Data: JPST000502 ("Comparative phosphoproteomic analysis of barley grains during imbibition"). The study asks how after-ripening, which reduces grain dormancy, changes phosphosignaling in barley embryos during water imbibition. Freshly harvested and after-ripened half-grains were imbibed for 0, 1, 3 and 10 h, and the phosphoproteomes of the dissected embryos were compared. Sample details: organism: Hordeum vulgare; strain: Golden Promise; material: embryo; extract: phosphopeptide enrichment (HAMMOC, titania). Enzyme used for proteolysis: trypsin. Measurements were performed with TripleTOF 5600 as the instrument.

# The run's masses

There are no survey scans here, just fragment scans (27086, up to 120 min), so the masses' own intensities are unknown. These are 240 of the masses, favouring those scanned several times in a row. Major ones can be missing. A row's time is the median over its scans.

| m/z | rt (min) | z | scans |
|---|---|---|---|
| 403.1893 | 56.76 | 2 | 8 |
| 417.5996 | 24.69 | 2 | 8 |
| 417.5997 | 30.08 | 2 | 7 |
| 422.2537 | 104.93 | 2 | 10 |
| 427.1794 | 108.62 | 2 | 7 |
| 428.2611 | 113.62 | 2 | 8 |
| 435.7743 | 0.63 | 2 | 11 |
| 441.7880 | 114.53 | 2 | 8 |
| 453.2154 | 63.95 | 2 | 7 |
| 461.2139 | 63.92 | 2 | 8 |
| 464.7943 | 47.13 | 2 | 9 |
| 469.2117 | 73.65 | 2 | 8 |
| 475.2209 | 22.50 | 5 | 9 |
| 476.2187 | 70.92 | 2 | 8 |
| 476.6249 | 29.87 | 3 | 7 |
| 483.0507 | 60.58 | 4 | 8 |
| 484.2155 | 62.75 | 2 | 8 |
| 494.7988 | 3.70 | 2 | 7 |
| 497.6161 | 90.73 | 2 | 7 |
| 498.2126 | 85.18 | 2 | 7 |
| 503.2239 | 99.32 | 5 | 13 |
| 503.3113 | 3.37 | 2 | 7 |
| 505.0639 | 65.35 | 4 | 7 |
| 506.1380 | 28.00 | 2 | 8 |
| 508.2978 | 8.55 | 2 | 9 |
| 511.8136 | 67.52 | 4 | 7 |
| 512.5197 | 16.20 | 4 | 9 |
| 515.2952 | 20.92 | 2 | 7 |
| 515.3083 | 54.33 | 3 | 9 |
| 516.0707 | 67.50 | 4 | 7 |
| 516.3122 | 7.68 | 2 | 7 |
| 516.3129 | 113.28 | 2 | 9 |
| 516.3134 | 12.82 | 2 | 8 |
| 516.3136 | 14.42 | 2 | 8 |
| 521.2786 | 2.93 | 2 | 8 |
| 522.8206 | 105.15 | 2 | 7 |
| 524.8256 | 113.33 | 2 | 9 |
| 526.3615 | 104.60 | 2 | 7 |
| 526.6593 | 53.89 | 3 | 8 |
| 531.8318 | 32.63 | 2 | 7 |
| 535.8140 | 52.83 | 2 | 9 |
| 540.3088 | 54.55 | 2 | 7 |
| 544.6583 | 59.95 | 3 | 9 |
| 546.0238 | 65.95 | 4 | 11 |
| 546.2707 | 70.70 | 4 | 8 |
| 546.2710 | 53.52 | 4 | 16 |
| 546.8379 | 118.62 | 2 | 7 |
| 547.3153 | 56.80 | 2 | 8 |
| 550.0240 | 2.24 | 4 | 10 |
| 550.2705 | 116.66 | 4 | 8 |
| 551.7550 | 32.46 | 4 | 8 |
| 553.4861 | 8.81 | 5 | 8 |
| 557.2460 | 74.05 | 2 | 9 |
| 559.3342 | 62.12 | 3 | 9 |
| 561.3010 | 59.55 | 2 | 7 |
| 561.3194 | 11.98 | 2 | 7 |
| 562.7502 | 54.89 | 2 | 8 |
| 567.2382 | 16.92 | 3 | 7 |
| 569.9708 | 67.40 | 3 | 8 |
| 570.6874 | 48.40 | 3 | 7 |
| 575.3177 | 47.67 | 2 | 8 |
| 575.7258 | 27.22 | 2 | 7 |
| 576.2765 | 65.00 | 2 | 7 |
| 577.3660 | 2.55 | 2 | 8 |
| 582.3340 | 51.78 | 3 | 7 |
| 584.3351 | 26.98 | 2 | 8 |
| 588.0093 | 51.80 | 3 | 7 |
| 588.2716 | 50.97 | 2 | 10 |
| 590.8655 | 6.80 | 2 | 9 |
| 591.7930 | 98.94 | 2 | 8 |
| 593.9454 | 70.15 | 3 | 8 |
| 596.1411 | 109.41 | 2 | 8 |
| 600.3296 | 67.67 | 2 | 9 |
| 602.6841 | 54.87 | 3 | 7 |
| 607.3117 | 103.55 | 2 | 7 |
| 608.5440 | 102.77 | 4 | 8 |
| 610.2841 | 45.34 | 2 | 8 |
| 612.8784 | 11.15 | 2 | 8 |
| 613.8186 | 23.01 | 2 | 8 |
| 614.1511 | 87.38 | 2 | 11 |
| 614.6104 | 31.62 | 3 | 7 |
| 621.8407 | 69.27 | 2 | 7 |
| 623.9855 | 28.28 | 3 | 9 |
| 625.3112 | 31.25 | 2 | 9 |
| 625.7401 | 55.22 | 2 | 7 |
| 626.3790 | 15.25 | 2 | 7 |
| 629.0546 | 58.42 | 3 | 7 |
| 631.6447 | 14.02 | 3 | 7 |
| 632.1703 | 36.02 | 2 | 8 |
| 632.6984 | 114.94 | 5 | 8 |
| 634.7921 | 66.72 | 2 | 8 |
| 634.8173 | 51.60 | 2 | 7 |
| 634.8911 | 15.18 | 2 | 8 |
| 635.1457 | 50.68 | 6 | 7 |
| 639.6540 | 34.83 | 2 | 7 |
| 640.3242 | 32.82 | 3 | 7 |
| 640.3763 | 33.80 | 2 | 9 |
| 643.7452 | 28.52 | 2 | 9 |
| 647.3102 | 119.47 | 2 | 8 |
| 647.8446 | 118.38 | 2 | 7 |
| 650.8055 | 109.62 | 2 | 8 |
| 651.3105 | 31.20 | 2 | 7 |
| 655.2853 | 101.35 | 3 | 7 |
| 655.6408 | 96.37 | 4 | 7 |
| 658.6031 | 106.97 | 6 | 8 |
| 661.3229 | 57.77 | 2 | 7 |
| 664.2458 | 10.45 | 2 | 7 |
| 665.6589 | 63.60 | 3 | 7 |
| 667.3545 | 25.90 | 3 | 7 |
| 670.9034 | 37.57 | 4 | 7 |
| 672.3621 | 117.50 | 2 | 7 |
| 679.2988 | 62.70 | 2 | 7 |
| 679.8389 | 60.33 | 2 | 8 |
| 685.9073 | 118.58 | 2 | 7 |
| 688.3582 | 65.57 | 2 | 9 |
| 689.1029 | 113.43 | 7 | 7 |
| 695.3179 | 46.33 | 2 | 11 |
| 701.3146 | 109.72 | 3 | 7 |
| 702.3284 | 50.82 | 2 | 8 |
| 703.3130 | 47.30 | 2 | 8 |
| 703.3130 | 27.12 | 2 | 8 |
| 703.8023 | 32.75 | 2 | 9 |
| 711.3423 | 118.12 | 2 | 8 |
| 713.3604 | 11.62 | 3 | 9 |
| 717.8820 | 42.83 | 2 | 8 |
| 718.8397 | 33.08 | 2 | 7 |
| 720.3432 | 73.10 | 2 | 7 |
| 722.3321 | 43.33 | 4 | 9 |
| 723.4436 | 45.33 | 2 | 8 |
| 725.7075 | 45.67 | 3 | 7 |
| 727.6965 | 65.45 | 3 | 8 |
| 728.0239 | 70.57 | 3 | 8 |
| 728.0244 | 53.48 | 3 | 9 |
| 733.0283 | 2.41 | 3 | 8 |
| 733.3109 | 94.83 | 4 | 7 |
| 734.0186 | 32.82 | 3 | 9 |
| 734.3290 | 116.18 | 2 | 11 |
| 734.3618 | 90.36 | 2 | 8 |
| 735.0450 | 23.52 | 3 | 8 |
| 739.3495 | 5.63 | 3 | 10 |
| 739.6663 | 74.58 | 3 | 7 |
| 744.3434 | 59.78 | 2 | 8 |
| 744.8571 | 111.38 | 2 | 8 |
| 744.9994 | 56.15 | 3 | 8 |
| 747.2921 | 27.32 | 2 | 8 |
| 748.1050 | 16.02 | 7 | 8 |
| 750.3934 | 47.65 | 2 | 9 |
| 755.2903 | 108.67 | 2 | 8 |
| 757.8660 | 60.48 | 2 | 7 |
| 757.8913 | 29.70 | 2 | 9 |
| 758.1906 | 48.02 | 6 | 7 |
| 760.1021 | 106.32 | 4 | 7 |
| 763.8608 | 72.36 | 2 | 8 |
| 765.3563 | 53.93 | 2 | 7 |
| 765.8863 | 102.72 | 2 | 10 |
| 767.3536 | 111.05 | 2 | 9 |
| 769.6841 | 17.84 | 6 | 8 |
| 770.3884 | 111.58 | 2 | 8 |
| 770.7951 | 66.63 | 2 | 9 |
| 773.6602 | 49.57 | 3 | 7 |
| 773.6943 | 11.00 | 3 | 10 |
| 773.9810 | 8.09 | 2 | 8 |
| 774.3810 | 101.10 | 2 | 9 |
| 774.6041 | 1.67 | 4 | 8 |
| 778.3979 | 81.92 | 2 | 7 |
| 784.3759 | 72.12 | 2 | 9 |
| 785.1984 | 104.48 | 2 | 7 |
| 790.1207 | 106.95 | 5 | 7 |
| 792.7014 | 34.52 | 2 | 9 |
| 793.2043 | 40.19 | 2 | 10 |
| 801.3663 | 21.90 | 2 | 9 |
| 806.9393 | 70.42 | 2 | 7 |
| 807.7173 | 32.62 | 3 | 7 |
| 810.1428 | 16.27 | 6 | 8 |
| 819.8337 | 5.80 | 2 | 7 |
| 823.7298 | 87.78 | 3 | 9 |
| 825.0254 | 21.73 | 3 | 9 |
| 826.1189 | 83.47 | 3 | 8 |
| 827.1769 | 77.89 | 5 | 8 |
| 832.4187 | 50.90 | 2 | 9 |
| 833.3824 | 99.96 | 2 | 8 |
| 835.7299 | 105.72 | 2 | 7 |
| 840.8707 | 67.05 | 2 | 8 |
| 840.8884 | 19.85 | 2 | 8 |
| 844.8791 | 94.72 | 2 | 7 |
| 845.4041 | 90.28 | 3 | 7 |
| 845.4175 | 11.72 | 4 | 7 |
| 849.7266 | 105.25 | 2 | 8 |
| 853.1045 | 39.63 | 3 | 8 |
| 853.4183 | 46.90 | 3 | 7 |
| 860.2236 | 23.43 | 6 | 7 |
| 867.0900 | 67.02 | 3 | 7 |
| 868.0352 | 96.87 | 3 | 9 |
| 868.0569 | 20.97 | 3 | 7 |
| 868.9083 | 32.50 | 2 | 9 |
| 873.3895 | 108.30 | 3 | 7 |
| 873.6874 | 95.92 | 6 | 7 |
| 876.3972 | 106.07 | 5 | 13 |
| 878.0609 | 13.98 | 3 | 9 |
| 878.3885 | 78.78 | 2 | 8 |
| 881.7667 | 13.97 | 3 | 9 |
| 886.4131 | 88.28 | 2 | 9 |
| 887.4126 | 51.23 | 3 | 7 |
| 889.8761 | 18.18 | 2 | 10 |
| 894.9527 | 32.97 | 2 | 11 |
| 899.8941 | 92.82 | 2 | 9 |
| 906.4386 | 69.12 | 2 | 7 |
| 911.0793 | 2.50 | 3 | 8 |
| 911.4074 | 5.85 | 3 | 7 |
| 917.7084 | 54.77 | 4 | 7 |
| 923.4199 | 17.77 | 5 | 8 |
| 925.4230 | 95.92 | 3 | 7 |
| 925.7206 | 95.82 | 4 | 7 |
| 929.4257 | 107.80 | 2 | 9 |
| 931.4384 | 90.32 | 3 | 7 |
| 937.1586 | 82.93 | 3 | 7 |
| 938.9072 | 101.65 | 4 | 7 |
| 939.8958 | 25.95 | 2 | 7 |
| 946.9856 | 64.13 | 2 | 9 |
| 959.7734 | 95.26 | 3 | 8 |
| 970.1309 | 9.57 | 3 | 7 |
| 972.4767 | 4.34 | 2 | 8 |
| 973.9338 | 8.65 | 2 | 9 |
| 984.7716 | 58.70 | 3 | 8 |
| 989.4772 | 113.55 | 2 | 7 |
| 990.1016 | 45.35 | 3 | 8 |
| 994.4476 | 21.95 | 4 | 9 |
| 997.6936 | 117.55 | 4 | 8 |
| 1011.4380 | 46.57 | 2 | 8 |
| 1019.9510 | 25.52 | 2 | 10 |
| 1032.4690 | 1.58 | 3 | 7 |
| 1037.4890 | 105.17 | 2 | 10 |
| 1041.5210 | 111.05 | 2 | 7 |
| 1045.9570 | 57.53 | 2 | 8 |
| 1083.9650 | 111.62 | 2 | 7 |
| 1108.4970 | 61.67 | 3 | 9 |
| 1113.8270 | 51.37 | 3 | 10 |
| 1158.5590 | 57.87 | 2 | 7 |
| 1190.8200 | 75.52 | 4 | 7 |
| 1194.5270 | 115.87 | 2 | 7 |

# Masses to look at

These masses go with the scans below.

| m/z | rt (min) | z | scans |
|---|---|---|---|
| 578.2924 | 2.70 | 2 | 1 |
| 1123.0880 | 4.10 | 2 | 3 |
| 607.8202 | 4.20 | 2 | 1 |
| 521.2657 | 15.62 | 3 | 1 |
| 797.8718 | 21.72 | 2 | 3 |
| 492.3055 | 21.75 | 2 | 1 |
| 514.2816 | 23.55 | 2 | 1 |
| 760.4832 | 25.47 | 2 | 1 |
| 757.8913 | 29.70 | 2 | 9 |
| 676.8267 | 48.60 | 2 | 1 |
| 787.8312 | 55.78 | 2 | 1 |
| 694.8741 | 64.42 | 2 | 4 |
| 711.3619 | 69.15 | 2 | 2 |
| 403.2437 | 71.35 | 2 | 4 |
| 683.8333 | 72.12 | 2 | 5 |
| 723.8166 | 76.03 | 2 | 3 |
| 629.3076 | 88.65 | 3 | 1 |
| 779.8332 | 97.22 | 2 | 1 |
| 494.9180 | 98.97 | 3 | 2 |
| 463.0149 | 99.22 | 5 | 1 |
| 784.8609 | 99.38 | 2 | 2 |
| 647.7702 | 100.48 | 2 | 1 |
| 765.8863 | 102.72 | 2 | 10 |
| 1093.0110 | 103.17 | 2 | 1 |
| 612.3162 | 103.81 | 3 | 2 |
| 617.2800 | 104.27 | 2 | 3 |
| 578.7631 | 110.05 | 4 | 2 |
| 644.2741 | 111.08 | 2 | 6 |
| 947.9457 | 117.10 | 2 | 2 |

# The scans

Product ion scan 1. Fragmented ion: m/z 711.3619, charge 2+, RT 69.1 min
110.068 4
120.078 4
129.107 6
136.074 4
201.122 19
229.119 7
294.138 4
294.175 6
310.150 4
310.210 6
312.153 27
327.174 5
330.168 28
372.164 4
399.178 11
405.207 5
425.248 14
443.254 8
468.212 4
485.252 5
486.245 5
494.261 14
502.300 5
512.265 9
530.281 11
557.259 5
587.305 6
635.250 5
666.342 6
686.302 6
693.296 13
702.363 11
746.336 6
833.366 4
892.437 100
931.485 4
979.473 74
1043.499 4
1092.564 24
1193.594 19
Ions assigned: y4 494.261, y6 666.342, y8 892.437, y9 979.473, y10 1092.564, y11 1193.594, b2 229.119, b3 330.168, b4 443.254, b5 530.281, y3-H2O 405.207, b3-H2O 312.153, b4-H2O 425.248, b5-H2O 512.265, a2 201.122, precursor-H2O^2 702.363, imm. F 120.078
ID: DLTLSPETAAEFK, 0.99

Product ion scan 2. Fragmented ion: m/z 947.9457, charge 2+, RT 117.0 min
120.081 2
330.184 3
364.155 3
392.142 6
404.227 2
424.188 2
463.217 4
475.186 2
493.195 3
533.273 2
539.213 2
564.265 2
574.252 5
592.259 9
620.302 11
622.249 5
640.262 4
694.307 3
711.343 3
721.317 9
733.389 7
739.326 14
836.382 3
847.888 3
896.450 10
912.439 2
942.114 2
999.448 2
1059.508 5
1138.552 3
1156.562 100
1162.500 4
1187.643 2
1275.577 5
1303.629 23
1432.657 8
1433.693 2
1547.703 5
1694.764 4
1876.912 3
Ions assigned: y3 404.227, y4 533.273, y5 620.302, y6 733.389, y7 896.450, y8 1059.508, y9 1156.562, y10 1303.629, y11 1432.657, y12 1547.703, y13 1694.764, y13^2 847.888, b4 463.217, b5 592.259, b6 739.326, b7 836.382, b8 999.448, b9 1162.500, b10 1275.577, y9-H2O 1138.552, b3-H2O 330.184, b5-H2O 574.252, b6-H2O 721.317, a5 564.265, int FDE 392.142, int PYY 424.188, int TFDE 493.195, int FDEF 539.213, imm. F 120.081
ID: VTFDEFPYYLSEQTR, 0.99

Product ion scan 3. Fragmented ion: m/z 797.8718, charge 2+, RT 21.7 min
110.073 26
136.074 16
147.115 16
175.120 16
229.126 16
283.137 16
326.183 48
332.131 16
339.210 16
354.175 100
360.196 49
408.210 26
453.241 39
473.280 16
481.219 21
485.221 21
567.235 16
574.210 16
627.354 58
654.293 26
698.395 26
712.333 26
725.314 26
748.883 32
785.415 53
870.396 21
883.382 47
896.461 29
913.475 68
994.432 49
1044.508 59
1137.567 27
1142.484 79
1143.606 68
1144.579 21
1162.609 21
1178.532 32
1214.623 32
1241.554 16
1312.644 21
Ions assigned: y1 175.120, y3 360.196, y4 473.280, y5 654.293, y6 725.314, y8 883.382, y10 1142.484, y11 1241.554, b4 283.137, b5 354.175, b6 453.241, b8 712.333, b10 870.396, y2-NH3 229.126, y6-H3PO4 627.354, y7-H3PO4 698.395, y8-H3PO4 785.415, y9-H3PO4 913.475, y9-NH3 994.432, y10-H3PO4 1044.508, y11-H3PO4 1143.606, y12-H3PO4 1214.623, b13-H3PO4 1137.567, precursor-H3PO4^2 748.883
ID: GGPAAVMQSAAT[Phospho]LNAR, 0.99

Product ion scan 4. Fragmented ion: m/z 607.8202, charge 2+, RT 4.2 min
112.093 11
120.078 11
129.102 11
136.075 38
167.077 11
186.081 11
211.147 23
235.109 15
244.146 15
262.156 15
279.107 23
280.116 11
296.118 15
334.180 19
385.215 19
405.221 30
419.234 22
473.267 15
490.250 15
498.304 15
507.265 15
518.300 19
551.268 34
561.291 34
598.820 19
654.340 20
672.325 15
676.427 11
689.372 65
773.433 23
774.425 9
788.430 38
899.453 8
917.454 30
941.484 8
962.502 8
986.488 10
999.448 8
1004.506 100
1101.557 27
Ions assigned: y5 561.291, y7 788.430, y8 917.454, y9 1004.506, y10 1101.557, b2 211.147, b6 654.340, y6-NH3 672.325, y8-H2O 899.453, y9-H2O 986.488, precursor-H2O^2 598.820
ID: LPSEVQAVESR, 0.99

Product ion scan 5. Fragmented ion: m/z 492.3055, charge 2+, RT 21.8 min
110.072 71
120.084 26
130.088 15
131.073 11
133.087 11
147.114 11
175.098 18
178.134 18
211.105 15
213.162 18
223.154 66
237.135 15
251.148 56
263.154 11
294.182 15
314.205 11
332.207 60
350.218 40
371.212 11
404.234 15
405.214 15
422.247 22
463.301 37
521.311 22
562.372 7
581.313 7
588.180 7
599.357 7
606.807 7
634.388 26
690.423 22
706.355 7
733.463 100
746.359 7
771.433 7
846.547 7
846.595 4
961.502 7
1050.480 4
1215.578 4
Ions assigned: y1 147.114, y2 294.182, y3 422.247, y4 521.311, y5 634.388, y6 733.463, y7 846.547, b2 251.148, b3 350.218, b4 463.301, b5 562.372, b6 690.423, y1-NH3 130.088, y3-NH3 405.214, b3-H2O 332.207, a2 223.154, int LV 213.162, imm. H 110.072
ID: HLVIVQFK, 0.99

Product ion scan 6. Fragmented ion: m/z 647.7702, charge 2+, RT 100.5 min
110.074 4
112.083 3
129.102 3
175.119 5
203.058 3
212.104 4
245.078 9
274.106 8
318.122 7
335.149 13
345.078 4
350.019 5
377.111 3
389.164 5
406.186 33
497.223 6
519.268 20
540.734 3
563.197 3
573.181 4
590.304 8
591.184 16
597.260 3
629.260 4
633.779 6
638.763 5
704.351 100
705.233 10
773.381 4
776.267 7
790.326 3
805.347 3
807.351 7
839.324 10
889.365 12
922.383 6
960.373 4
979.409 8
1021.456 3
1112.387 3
Ions assigned: y1 175.119, y2 335.149, y3 406.186, y4 519.268, b5 776.267, b6 889.365, b7 960.373, y2-NH3 318.122, y3-NH3 389.164, precursor-H2O^2 638.763
ID: GNC[Glutathione]PVLAC[Carbamidomethyl]R, 0.80; else anything else, 0.20

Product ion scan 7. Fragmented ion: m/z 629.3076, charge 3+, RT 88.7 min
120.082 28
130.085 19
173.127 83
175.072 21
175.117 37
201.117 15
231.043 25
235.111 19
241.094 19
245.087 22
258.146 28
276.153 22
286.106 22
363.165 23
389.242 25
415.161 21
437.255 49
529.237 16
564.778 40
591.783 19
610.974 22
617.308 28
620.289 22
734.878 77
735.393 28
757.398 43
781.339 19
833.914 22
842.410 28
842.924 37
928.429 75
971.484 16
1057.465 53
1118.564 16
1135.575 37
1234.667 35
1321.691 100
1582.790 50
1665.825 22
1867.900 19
Ions assigned: y1 175.117, y7^2 437.255, y9 1135.575, y10 1234.667, y11 1321.691, y12^2 734.878, y13 1582.790, y14^2 842.410, y6-NH3 757.398, y8-NH3 971.484, y9-NH3 1118.564, y14-H2O 1665.825, y14-NH3^2 833.914, b3-H2O 286.106, a2 175.072, int TNF 363.165, imm. F 120.082
ID: DSTNFSVFDVSENLRR, 0.99

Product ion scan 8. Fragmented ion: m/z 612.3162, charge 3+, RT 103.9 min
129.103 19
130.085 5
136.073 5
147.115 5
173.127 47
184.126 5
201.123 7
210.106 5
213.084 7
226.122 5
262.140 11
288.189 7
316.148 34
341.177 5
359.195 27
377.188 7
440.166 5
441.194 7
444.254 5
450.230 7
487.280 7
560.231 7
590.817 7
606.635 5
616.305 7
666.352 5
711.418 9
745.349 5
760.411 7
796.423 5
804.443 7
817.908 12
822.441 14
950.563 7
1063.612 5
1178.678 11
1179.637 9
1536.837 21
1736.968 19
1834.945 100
Ions assigned: y1 147.115, y2 262.140, y3 359.195, y4 487.280, y12^2 760.411, y13^2 817.908, b2 201.123, b3 316.148, y1-H2O 129.103, y1-NH3 130.085, y3-H2O 341.177, y10-H3PO4^2 590.817, y12-H3PO4^2 711.418, y13-H3PO4 1536.837, a2 173.127, precursor-NH3^3 606.635
ID: SIDIKPRIS[Phospho]EEKPDK, 0.99

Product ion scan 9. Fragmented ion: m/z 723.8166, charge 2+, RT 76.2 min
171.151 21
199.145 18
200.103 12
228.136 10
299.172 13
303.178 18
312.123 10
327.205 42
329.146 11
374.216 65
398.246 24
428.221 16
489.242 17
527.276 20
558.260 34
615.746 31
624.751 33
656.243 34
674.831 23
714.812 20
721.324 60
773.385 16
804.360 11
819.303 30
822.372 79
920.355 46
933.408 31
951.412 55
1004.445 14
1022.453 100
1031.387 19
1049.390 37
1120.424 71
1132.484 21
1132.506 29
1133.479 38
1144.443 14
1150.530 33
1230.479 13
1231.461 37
Ions assigned: y3 303.178, y4 374.216, y5 489.242, y6 656.243, y7 819.303, y8 920.355, y9 1049.390, y10 1120.424, y11^2 624.751, b2 199.145, b3 327.205, b4 398.246, b5 527.276, b10 1144.443, y6-H3PO4 558.260, y7-H3PO4 721.324, y8-H3PO4 822.372, y9-H3PO4 951.412, y9-H2O 1031.387, y10-H3PO4 1022.453, y11-H3PO4 1150.530, y11-H2O 1230.479, y11-NH3 1231.461, y11-H2O^2 615.746, b7-H2O 773.385, a2 171.151, precursor-H3PO4^2 674.831, precursor-H2O^2 714.812, int QA 200.103, int VQ 228.136, int VQA 299.172, int QAE 329.146
ID: VVQAETYS[Phospho]DAGAR, 0.99

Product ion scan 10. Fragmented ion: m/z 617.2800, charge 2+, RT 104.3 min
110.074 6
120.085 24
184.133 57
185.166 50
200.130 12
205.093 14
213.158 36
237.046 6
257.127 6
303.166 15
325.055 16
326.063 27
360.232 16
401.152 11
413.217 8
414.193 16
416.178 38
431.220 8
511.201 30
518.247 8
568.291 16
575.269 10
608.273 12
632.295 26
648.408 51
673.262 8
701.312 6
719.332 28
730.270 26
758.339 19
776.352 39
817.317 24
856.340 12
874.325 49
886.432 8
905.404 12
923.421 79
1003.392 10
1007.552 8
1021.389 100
Ions assigned: y6 673.262, y7 730.270, y8 817.317, y9 874.325, y10 1021.389, y10^2 511.201, b2 213.158, b3 360.232, y3-H3PO4 303.166, y4-H3PO4 431.220, y5-H3PO4 518.247, y6-H3PO4 575.269, y7-H3PO4 632.295, y8-H3PO4 719.332, y9-H3PO4 776.352, y10-H3PO4 923.421, y10-H2O 1003.392, a2 185.166, precursor-H3PO4^2 568.291, precursor-H2O^2 608.273
ID: LVFGSGGSQSS[Phospho]K, 0.70; else LVFGSGGSQS[Phospho]SK, 0.25

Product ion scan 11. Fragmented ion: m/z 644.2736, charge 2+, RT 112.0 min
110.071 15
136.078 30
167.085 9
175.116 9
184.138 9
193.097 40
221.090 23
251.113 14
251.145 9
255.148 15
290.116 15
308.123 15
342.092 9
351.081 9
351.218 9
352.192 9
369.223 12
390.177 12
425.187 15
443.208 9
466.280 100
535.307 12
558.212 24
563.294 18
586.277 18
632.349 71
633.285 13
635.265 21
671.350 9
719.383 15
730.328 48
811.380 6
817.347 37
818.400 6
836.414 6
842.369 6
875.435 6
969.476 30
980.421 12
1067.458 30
Ions assigned: y1 175.116, y3 369.223, y4 466.280, y5 633.285, y6 730.328, y7 817.347, y8 980.421, y9 1067.458, b2 221.090, b3 308.123, b5 558.212, y2-NH3 255.148, y3-NH3 352.192, y5-H3PO4 535.307, y6-H3PO4 632.349, y7-H3PO4 719.383, y9-H3PO4 969.476, b3-H2O 290.116, a2 193.097, precursor-H2O^2 635.265, imm. Y 136.078
ID: GYSYSPS[Phospho]PPPR, 0.99

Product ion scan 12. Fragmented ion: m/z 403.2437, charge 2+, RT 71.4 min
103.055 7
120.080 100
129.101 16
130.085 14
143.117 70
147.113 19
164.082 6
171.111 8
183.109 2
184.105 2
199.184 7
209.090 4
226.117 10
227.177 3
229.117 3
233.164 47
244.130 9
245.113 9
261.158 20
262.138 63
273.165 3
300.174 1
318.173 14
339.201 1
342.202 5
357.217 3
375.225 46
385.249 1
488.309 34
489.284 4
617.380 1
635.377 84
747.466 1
Ions assigned: y1 147.113, y2 262.138, y3 375.225, y4 488.309, y5 635.377, b2 171.111, y1-H2O 129.101, y1-NH3 130.085, y2-H2O 244.130, y2-NH3 245.113, y3-H2O 357.217, b3-H2O 300.174, a2 143.117, int LL 227.177, int LD 229.117, int LF-CO 233.164, int LF 261.158, int LLD 342.202, imm. F 120.080
ID: GLFLLDK, 0.99

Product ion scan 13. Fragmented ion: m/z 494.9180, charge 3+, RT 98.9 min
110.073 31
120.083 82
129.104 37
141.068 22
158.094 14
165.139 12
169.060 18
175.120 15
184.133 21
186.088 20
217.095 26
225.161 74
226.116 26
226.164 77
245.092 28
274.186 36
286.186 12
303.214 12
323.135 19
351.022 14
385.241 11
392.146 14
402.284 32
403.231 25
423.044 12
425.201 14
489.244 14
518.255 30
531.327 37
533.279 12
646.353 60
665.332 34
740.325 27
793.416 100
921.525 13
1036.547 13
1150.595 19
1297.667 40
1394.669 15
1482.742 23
Ions assigned: y2 303.214, y3 402.284, y4 531.327, y5 646.353, y6 793.416, y7 921.525, y8 1036.547, y9 1150.595, y10 1297.667, b2 186.088, y1-H2O 129.104, y2-NH3 286.186, y11-NH3 1394.669, b2-NH3 169.060, a2 158.094, precursor-NH3^3 489.244, precursor 1482.742, int FDE 392.146, imm. F 120.083
ID: ANFNDKFDEVRK, 0.99

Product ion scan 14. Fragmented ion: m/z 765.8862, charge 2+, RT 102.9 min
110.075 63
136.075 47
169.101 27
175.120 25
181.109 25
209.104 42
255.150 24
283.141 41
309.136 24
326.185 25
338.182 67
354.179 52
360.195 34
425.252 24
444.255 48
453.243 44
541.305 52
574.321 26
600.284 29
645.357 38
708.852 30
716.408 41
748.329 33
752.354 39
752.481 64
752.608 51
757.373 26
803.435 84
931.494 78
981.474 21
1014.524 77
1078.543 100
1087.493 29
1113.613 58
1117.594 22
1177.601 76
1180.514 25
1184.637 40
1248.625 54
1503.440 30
Compared with scan 3, the neutral mass is about 63.97 Da lighter. Recurring here: scan 3's b4, b5, b6, y1 and y3. Moved by the same mass: scan 3's y11 to 1177.601.
Ions assigned: y1 175.120, y3 360.195, y5 574.321, y6 645.357, y7 716.408, y8 803.435, y9 931.494, y10 1078.543, y11 1177.601, y12 1248.625, b4 283.141, b5 354.179, b6 453.243, b7 600.284, y12-CH4SO 1184.637, a5 326.185, a6 425.252, precursor-NH3^2 757.373
ID: GGPAAVM[Oxidation]QSAATLNAR, 0.99

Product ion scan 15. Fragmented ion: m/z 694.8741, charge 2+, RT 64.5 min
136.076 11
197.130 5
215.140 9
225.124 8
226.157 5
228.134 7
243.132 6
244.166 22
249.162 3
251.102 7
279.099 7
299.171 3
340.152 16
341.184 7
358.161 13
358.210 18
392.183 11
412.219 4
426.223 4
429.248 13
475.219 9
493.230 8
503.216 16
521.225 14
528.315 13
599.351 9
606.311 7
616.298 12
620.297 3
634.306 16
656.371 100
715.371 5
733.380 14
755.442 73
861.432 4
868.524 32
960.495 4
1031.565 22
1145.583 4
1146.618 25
Ions assigned: y2 244.166, y3 358.210, y4 429.248, y5 528.315, y6 599.351, y7 656.371, y8 755.442, y9 868.524, y11 1146.618, b2 243.132, b3 358.161, b4 521.225, b5 634.306, b6 733.380, b8 861.432, b9 960.495, b11 1145.583, y2-H2O 226.157, y3-NH3 341.184, y4-NH3 412.219, b2-H2O 225.124, b3-H2O 340.152, b4-H2O 503.216, b5-H2O 616.298, b6-H2O 715.371, a2 215.140, a4 493.230, a5 606.311, int VGA 228.134, int DY-CO 251.102, int DY 279.099, int GAVA 299.171, int LDY 392.183, imm. Y 136.076
ID: ELDYLVGAVANPK, 0.99

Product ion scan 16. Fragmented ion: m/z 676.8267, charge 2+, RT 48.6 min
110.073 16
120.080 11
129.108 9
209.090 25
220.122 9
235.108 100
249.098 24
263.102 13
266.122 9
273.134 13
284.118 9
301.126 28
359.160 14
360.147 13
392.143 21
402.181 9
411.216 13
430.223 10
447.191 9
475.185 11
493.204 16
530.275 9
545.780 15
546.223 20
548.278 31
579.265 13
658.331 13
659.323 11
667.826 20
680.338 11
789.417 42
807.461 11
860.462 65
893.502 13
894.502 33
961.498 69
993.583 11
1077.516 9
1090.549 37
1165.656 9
Ions assigned: y3 411.216, y4 548.278, y6 789.417, y7 860.462, y8 961.498, y9 1090.549, y9^2 545.780, b2 263.102, b3 392.143, y4-H2O 530.275, y5-H2O 658.331, y5-NH3 659.323, b4-H2O 475.185, b5-H2O 546.223, a2 235.108, precursor-H2O^2 667.826, int QH 266.122, int HY-CO 273.134, int HY 301.126, imm. H 110.073, imm. F 120.080
ID: DFETAIQHYTK, 0.99

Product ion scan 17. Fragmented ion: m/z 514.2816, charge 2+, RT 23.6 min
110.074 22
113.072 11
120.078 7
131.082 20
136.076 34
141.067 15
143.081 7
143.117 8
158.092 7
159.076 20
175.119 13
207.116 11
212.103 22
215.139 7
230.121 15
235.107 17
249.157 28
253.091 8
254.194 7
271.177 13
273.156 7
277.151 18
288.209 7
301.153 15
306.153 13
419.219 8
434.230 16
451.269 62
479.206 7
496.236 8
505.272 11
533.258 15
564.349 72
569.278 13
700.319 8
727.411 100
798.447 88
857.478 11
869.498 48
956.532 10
Ions assigned: y1 175.119, y2 288.209, y3 451.269, y4 564.349, y5 727.411, y6 798.447, y7 869.498, y8 956.532, b2 159.076, b4 301.153, y1-NH3 158.092, y2-NH3 271.177, b2-H2O 141.067, b3-H2O 212.103, a2 131.082, a4 273.156, precursor-H2O^2 505.272, int AA 143.081, int AY 235.107, imm. Y 136.076
ID: ASAAYIYIR, 0.99

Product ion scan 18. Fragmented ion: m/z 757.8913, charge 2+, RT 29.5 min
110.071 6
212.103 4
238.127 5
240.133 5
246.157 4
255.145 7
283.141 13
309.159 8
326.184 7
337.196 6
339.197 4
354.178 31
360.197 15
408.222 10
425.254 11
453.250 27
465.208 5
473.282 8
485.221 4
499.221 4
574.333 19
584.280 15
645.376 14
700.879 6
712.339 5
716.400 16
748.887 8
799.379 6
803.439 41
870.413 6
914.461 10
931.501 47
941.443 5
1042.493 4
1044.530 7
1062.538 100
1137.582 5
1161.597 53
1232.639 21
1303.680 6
Against scan 14, the neutral mass is about 15.99 Da lighter. Recurring here: that scan's b4, b5, b6, y3, y5, y7, y8 and y9. Moved by the same mass: that scan's b7 to 584.280, y10 to 1062.538, y11 to 1161.597, y12 to 1232.639.
Ions assigned: y2 246.157, y3 360.197, y4 473.282, y5 574.333, y6 645.376, y7 716.400, y8 803.439, y9 931.501, y10 1062.538, y11 1161.597, y12 1232.639, y13 1303.680, y14^2 700.879, b3 212.103, b4 283.141, b5 354.178, b6 453.250, b7 584.280, b8 712.339, b9 799.379, b10 870.413, b11 941.443, b12 1042.493, y9-NH3 914.461, y10-H2O 1044.530, b13-H2O 1137.582, a4 255.145, a5 326.184, a6 425.254, precursor-H2O^2 748.887, int PAA 240.133
ID: GGPAAVMQSAATLNAR, 0.99

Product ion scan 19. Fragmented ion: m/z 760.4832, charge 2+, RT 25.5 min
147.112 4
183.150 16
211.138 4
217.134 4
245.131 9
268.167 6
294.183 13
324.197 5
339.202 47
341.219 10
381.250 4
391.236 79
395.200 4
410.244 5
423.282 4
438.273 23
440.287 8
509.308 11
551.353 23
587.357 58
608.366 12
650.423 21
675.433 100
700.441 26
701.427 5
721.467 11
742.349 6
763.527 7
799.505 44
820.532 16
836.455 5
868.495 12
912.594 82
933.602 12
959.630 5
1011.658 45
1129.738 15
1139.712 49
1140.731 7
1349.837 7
Ions assigned: y1 147.112, y2 294.183, y3 391.236, y5 587.357, y6 700.441, y7 799.505, y8 912.594, y9 1011.658, y10 1139.712, y12 1349.837, y12^2 675.433, b3 268.167, b4 381.250, b5 509.308, b7 721.467, b8 820.532, b9 933.602, b11 1129.738, int PF-CO 217.134, int PF 245.131, int PIQ 339.202, int IQV 341.219, int PIQV 438.273, int QVIV 440.287, int PIQVI 551.353, int PIQVIV 650.423
ID: VAPIQVIVIPVPFK, 0.99

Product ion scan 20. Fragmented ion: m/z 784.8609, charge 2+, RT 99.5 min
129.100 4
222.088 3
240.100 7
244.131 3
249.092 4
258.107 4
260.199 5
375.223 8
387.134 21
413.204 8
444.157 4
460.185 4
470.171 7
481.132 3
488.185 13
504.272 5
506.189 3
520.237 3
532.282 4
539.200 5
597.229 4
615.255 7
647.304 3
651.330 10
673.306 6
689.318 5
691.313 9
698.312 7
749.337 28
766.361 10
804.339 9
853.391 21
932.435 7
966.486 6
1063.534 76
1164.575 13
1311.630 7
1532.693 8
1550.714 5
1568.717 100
Ions assigned: y2 260.199, y3 375.223, y4 504.272, y5 651.330, y6 766.361, y7 853.391, y8 966.486, y9 1063.534, y10 1164.575, y11 1311.630, b2 258.107, b4 506.189, y6-NH3 749.337, y11-H2O^2 647.304, b2-H2O 240.100, b3-H2O 387.134, b4-H2O 488.185, b6-H2O 698.312, precursor 1568.717, int DK 244.131, int M[Oxidation]T 249.092, int PLSD 413.204, int FEDK 520.237, int PLSDFE 689.318
ID: EQM[Oxidation]TPLSDFEDKL, 0.99

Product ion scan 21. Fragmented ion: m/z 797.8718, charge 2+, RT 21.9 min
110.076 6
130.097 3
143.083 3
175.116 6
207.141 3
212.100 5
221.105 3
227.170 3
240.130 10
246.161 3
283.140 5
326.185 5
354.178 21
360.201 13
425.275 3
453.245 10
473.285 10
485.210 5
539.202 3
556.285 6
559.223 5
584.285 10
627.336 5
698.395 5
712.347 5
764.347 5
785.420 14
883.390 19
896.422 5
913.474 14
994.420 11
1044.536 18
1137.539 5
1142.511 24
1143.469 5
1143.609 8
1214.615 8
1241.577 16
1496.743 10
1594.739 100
The same precursor as scan 3 and at about the same time. Recurring here: that scan's b5, b6, b8, y1, y3, y4, y8 and y11.
Ions assigned: y1 175.116, y3 360.201, y4 473.285, y8 883.390, y10 1142.511, y11 1241.577, b3 212.100, b4 283.140, b5 354.178, b6 453.245, b7 584.285, b8 712.347, y7-H3PO4 698.395, y8-H3PO4 785.420, y9-H3PO4 913.474, y9-NH3 994.420, y10-H3PO4 1044.536, y11-H3PO4 1143.609, y12-H3PO4 1214.615, a5 326.185, precursor 1594.739, int AA 143.083
ID: GGPAAVMQSAAT[Phospho]LNAR, 0.85; else GGPAAVMQS[Phospho]AATLNAR, 0.15

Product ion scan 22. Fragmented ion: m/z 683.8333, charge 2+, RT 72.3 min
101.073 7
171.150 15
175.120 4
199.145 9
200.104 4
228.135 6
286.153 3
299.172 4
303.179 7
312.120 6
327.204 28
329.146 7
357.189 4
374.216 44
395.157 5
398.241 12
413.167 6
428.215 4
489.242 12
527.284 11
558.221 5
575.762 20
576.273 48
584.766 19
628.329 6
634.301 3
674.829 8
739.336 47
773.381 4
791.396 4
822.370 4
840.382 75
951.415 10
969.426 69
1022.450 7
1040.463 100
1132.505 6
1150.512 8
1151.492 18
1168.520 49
Compared with scan 9, the neutral mass is about 79.97 Da lighter. Recurring here: that scan's b2, b3, b4, b5, y3, y4 and y5. Shifted by that mass: scan 9's y6 to 576.273, y7 to 739.336, y8 to 840.382, y9 to 969.426, y10 to 1040.463.
Ions assigned: y1 175.120, y3 303.179, y4 374.216, y5 489.242, y6 576.273, y7 739.336, y8 840.382, y9 969.426, y10 1040.463, y11 1168.520, y11^2 584.766, y12^2 634.301, b2 199.145, b3 327.204, b4 398.241, b5 527.284, b6 628.329, b7 791.396, y3-NH3 286.153, y4-NH3 357.189, y8-H2O 822.370, y9-H2O 951.415, y10-H2O 1022.450, y11-H2O 1150.512, y11-NH3 1151.492, y11-H2O^2 575.762, b7-H2O 773.381, a2 171.150, precursor-H2O^2 674.829, int QA 200.104, int VQ 228.135, int VQA 299.172, int QAE 329.146, int VQAE 428.215
ID: VVQAETYSDAGAR, 0.99

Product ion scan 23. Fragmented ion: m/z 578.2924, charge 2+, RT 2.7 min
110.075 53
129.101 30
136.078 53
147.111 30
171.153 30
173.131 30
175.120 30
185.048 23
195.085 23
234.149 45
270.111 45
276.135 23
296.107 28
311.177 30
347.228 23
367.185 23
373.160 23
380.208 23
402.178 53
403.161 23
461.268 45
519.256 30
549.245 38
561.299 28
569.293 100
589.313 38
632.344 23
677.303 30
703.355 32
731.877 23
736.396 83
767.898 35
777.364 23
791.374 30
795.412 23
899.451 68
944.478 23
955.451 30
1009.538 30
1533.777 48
Ions assigned: y1 147.111, y2 234.149, y3 347.228, y4 461.268, y6 736.396, y7 899.451, y1-H2O 129.101, b3-H2O 402.178, b3-NH3 403.161, b4-H2O 549.245, b5-H2O 677.303, precursor-H2O^2 569.293, int FQ 276.135, imm. Y 136.078
ID: QQYFQNLSK, 0.99

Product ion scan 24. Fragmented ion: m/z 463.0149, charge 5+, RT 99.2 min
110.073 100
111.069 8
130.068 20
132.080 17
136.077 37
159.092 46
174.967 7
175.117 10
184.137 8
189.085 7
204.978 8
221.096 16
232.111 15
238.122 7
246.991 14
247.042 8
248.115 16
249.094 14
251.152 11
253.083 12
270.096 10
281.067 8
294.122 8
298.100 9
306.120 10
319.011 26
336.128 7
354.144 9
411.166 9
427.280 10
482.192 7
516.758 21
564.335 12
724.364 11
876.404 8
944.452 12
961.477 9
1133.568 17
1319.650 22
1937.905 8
Ions assigned: y1 175.117, y7 961.477, y8^2 516.758, y9 1133.568, y10 1319.650, y16 1937.905, y3-NH3 427.280, y4-NH3 564.335, y5-NH3 724.364, y7-NH3 944.452, int HL 251.152, int SEH-H2O 336.128, int SEH 354.144, imm. H 110.073, imm. Y 136.077, imm. W 159.092
ID: NC[Carbamidomethyl]VSEHGAHWTAGYC[Carbamidomethyl]HLRR, 0.90

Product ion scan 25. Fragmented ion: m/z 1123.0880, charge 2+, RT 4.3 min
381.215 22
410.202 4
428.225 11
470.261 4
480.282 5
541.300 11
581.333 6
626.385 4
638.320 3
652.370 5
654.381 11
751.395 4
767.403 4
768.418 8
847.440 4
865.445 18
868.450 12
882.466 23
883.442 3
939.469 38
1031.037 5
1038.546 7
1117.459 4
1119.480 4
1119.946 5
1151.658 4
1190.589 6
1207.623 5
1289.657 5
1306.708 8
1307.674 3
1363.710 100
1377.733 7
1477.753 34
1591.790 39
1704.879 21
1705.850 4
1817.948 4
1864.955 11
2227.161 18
Ions assigned: y3 381.215, y4 480.282, y5 581.333, y6 652.370, y7 767.403, y8 868.450, y9 939.469, y10 1038.546, y13 1363.710, y14 1477.753, y15 1591.790, y16 1704.879, y17 1817.948, y20^2 1031.037, b6 541.300, b7 654.381, b8 768.418, b9 882.466, b12 1207.623, b13 1306.708, b14 1377.733, b19 1864.955, b5-H2O 410.202, b8-NH3 751.395, b9-NH3 865.445, b12-NH3 1190.589, b13-NH3 1289.657, a7 626.385
ID: AIGADLLNNPDLVATDATVSFK, 0.99

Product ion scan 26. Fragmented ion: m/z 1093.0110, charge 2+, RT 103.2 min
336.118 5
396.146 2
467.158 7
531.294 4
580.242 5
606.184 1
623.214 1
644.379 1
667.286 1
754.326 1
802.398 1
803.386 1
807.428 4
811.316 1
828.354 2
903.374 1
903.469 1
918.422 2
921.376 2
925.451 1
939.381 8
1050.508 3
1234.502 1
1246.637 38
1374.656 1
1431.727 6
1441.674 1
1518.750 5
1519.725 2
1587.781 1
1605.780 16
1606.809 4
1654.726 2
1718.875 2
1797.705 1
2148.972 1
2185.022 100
Ions assigned: y5 531.294, y6 644.379, y7 807.428, y9 1050.508, y11 1246.637, y13 1431.727, y14 1518.750, y15 1605.780, y15^2 803.386, y16 1718.875, y17^2 925.451, b3 336.118, b4 467.158, b5 580.242, b6 667.286, b8 811.316, b9 939.381, b15 1654.726, y15-H2O 1587.781, b9-H2O 921.376, precursor 2185.022
ID: DGYMISSGQPVNEYIDAAVR, 0.99

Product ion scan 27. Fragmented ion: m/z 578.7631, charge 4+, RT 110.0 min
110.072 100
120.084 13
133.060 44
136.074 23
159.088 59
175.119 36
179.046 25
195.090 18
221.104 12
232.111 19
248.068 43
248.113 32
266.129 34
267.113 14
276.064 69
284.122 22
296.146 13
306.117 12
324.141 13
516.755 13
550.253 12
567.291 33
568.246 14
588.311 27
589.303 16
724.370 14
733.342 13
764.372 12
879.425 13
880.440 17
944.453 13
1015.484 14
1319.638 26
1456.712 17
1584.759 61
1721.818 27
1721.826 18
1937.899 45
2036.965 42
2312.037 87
Against scan 24, the neutral mass is about 0.99 Da heavier. Shared peaks include scan 24's y1, y8^2, y10 and y16.
Ions assigned: y1 175.119, y8^2 516.755, y9^2 567.291, y10 1319.638, y11 1456.712, y12^2 764.372, y13 1584.759, y14 1721.818, y16 1937.899, y17 2036.965, b2 276.064, y5-NH3 724.370, y7-NH3 944.453, y8-NH3 1015.484, a2 248.068, imm. H 110.072, imm. Y 136.074
ID: N[Deamidated]C[Carbamidomethyl]VSEHGAHWTAGYC[Carbamidomethyl]HLRR, 0.85; else NC[Carbamidomethyl]VSEHGAHWTAGYC[Carbamidomethyl]HLRR picked at isotope +1, 0.15

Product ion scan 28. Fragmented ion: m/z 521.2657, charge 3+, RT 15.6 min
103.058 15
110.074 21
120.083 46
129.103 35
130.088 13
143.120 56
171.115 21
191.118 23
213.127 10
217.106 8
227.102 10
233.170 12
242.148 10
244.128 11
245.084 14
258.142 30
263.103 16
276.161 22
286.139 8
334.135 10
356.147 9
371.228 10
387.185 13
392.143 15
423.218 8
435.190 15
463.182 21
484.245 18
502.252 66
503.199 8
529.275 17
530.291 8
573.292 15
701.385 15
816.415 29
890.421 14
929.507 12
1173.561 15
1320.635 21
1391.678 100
Ions assigned: y4 502.252, y5 573.292, y6 701.385, y7 816.415, y8 929.507, y10 1173.561, y11 1320.635, y12 1391.678, b2 171.115, b3 242.148, y1-H2O 129.103, y1-NH3 130.088, y2-H2O 258.142, y3-H2O 387.185, y4-H2O 484.245, a2 143.120, int PE 227.102, int DK 244.128, int FD 263.103, int PEE 356.147, int AFDE 463.182, imm. F 120.083
ID: AVAFDEIDKAPEEK, 0.90

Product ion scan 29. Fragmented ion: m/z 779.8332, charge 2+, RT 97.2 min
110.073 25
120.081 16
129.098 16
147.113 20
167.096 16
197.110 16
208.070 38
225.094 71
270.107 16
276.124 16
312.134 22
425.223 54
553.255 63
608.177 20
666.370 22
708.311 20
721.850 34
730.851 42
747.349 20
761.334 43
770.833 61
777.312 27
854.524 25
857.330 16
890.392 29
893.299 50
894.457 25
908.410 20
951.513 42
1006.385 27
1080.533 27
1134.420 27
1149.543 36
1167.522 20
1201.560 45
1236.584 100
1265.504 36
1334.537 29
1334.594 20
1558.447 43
Ions assigned: y1 147.113, y3 425.223, y5 666.370, y8 951.513, y9 1080.533, y11 1334.594, b2 225.094, b3 312.134, b5 608.177, b8 893.299, b9 1006.385, b11 1265.504, y10-H3PO4 1149.543, y11-H3PO4 1236.584, b9-H3PO4 908.410, b11-H3PO4 1167.522, precursor-H3PO4^2 730.851, precursor-H2O^2 770.833, imm. H 110.073, imm. F 120.081
ID: SHSS[Phospho]EGDLLQMFK, 0.90; else SHS[Phospho]SEGDLLQMFK, 0.10

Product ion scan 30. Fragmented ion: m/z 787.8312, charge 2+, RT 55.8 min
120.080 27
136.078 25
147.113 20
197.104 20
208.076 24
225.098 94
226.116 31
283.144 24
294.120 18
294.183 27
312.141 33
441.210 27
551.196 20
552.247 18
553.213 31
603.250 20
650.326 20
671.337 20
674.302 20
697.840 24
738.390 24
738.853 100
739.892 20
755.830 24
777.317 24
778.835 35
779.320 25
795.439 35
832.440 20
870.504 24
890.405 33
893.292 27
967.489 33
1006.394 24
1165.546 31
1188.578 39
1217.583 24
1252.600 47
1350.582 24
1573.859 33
Compared with scan 29, the neutral mass is about 16.00 Da heavier. The peaks in common include that scan's b2, b8, b9 and y1. Shifted by that mass: scan 29's y3 to 441.210, y8 to 967.489, y11 to 1350.582.
Ions assigned: y1 147.113, y2 294.183, y3 441.210, y6 795.439, y8 967.489, y11 1350.582, b2 225.098, b8 893.292, b9 1006.394, y4-NH3 552.247, y10-H2O 1165.546, y11-H3PO4 1252.600, b3-H3PO4 294.120, a2 197.104, precursor-H3PO4^2 738.853, precursor-CH4SO^2 755.830, precursor-H2O^2 778.835, precursor-NH3^2 779.320, imm. F 120.080
ID: SHS[Phospho]SEGDLLQM[Oxidation]FK, 0.55; else SHSS[Phospho]EGDLLQM[Oxidation]FK, 0.40

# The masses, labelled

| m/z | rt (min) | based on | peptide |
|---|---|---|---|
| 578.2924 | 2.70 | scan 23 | QQYFQNLSK |
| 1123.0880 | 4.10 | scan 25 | AIGADLLNNPDLVATDATVSFK |
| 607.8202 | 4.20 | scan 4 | LPSEVQAVESR |
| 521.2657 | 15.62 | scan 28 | AVAFDEIDKAPEEK |
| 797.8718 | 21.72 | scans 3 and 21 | GGPAAVMQSAAT[Phospho]LNAR |
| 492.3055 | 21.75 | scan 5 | HLVIVQFK |
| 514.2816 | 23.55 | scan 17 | ASAAYIYIR |
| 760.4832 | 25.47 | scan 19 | VAPIQVIVIPVPFK |
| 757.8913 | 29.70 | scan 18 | GGPAAVMQSAATLNAR |
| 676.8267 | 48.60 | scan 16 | DFETAIQHYTK |
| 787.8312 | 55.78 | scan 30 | SHS[Phospho]SEGDLLQM[Oxidation]FK (site uncertain) |
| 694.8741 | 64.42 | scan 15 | ELDYLVGAVANPK |
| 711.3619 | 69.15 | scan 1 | DLTLSPETAAEFK |
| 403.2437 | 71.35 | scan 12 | GLFLLDK |
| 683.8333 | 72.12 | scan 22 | VVQAETYSDAGAR |
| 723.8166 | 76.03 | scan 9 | VVQAETYS[Phospho]DAGAR |
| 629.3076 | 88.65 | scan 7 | DSTNFSVFDVSENLRR |
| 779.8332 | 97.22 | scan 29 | SHSS[Phospho]EGDLLQMFK (site uncertain) |
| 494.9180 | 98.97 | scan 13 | ANFNDKFDEVRK |
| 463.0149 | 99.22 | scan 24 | NC[Carbamidomethyl]VSEHGAHWTAGYC[Carbamidomethyl]HLRR |
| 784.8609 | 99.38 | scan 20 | EQM[Oxidation]TPLSDFEDKL |
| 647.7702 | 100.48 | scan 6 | GNC[Glutathione]PVLAC[Carbamidomethyl]R (uncertain) |
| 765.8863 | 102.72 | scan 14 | GGPAAVM[Oxidation]QSAATLNAR |
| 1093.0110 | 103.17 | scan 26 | DGYMISSGQPVNEYIDAAVR |
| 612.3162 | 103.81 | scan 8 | SIDIKPRIS[Phospho]EEKPDK |
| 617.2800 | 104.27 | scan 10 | LVFGSGGSQSS[Phospho]K (site uncertain) |
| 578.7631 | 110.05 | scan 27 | N[Deamidated]C[Carbamidomethyl]VSEHGAHWTAGYC[Carbamidomethyl]HLRR |
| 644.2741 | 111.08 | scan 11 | GYSYSPS[Phospho]PPPR |
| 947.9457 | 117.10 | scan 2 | VTFDEFPYYLSEQTR |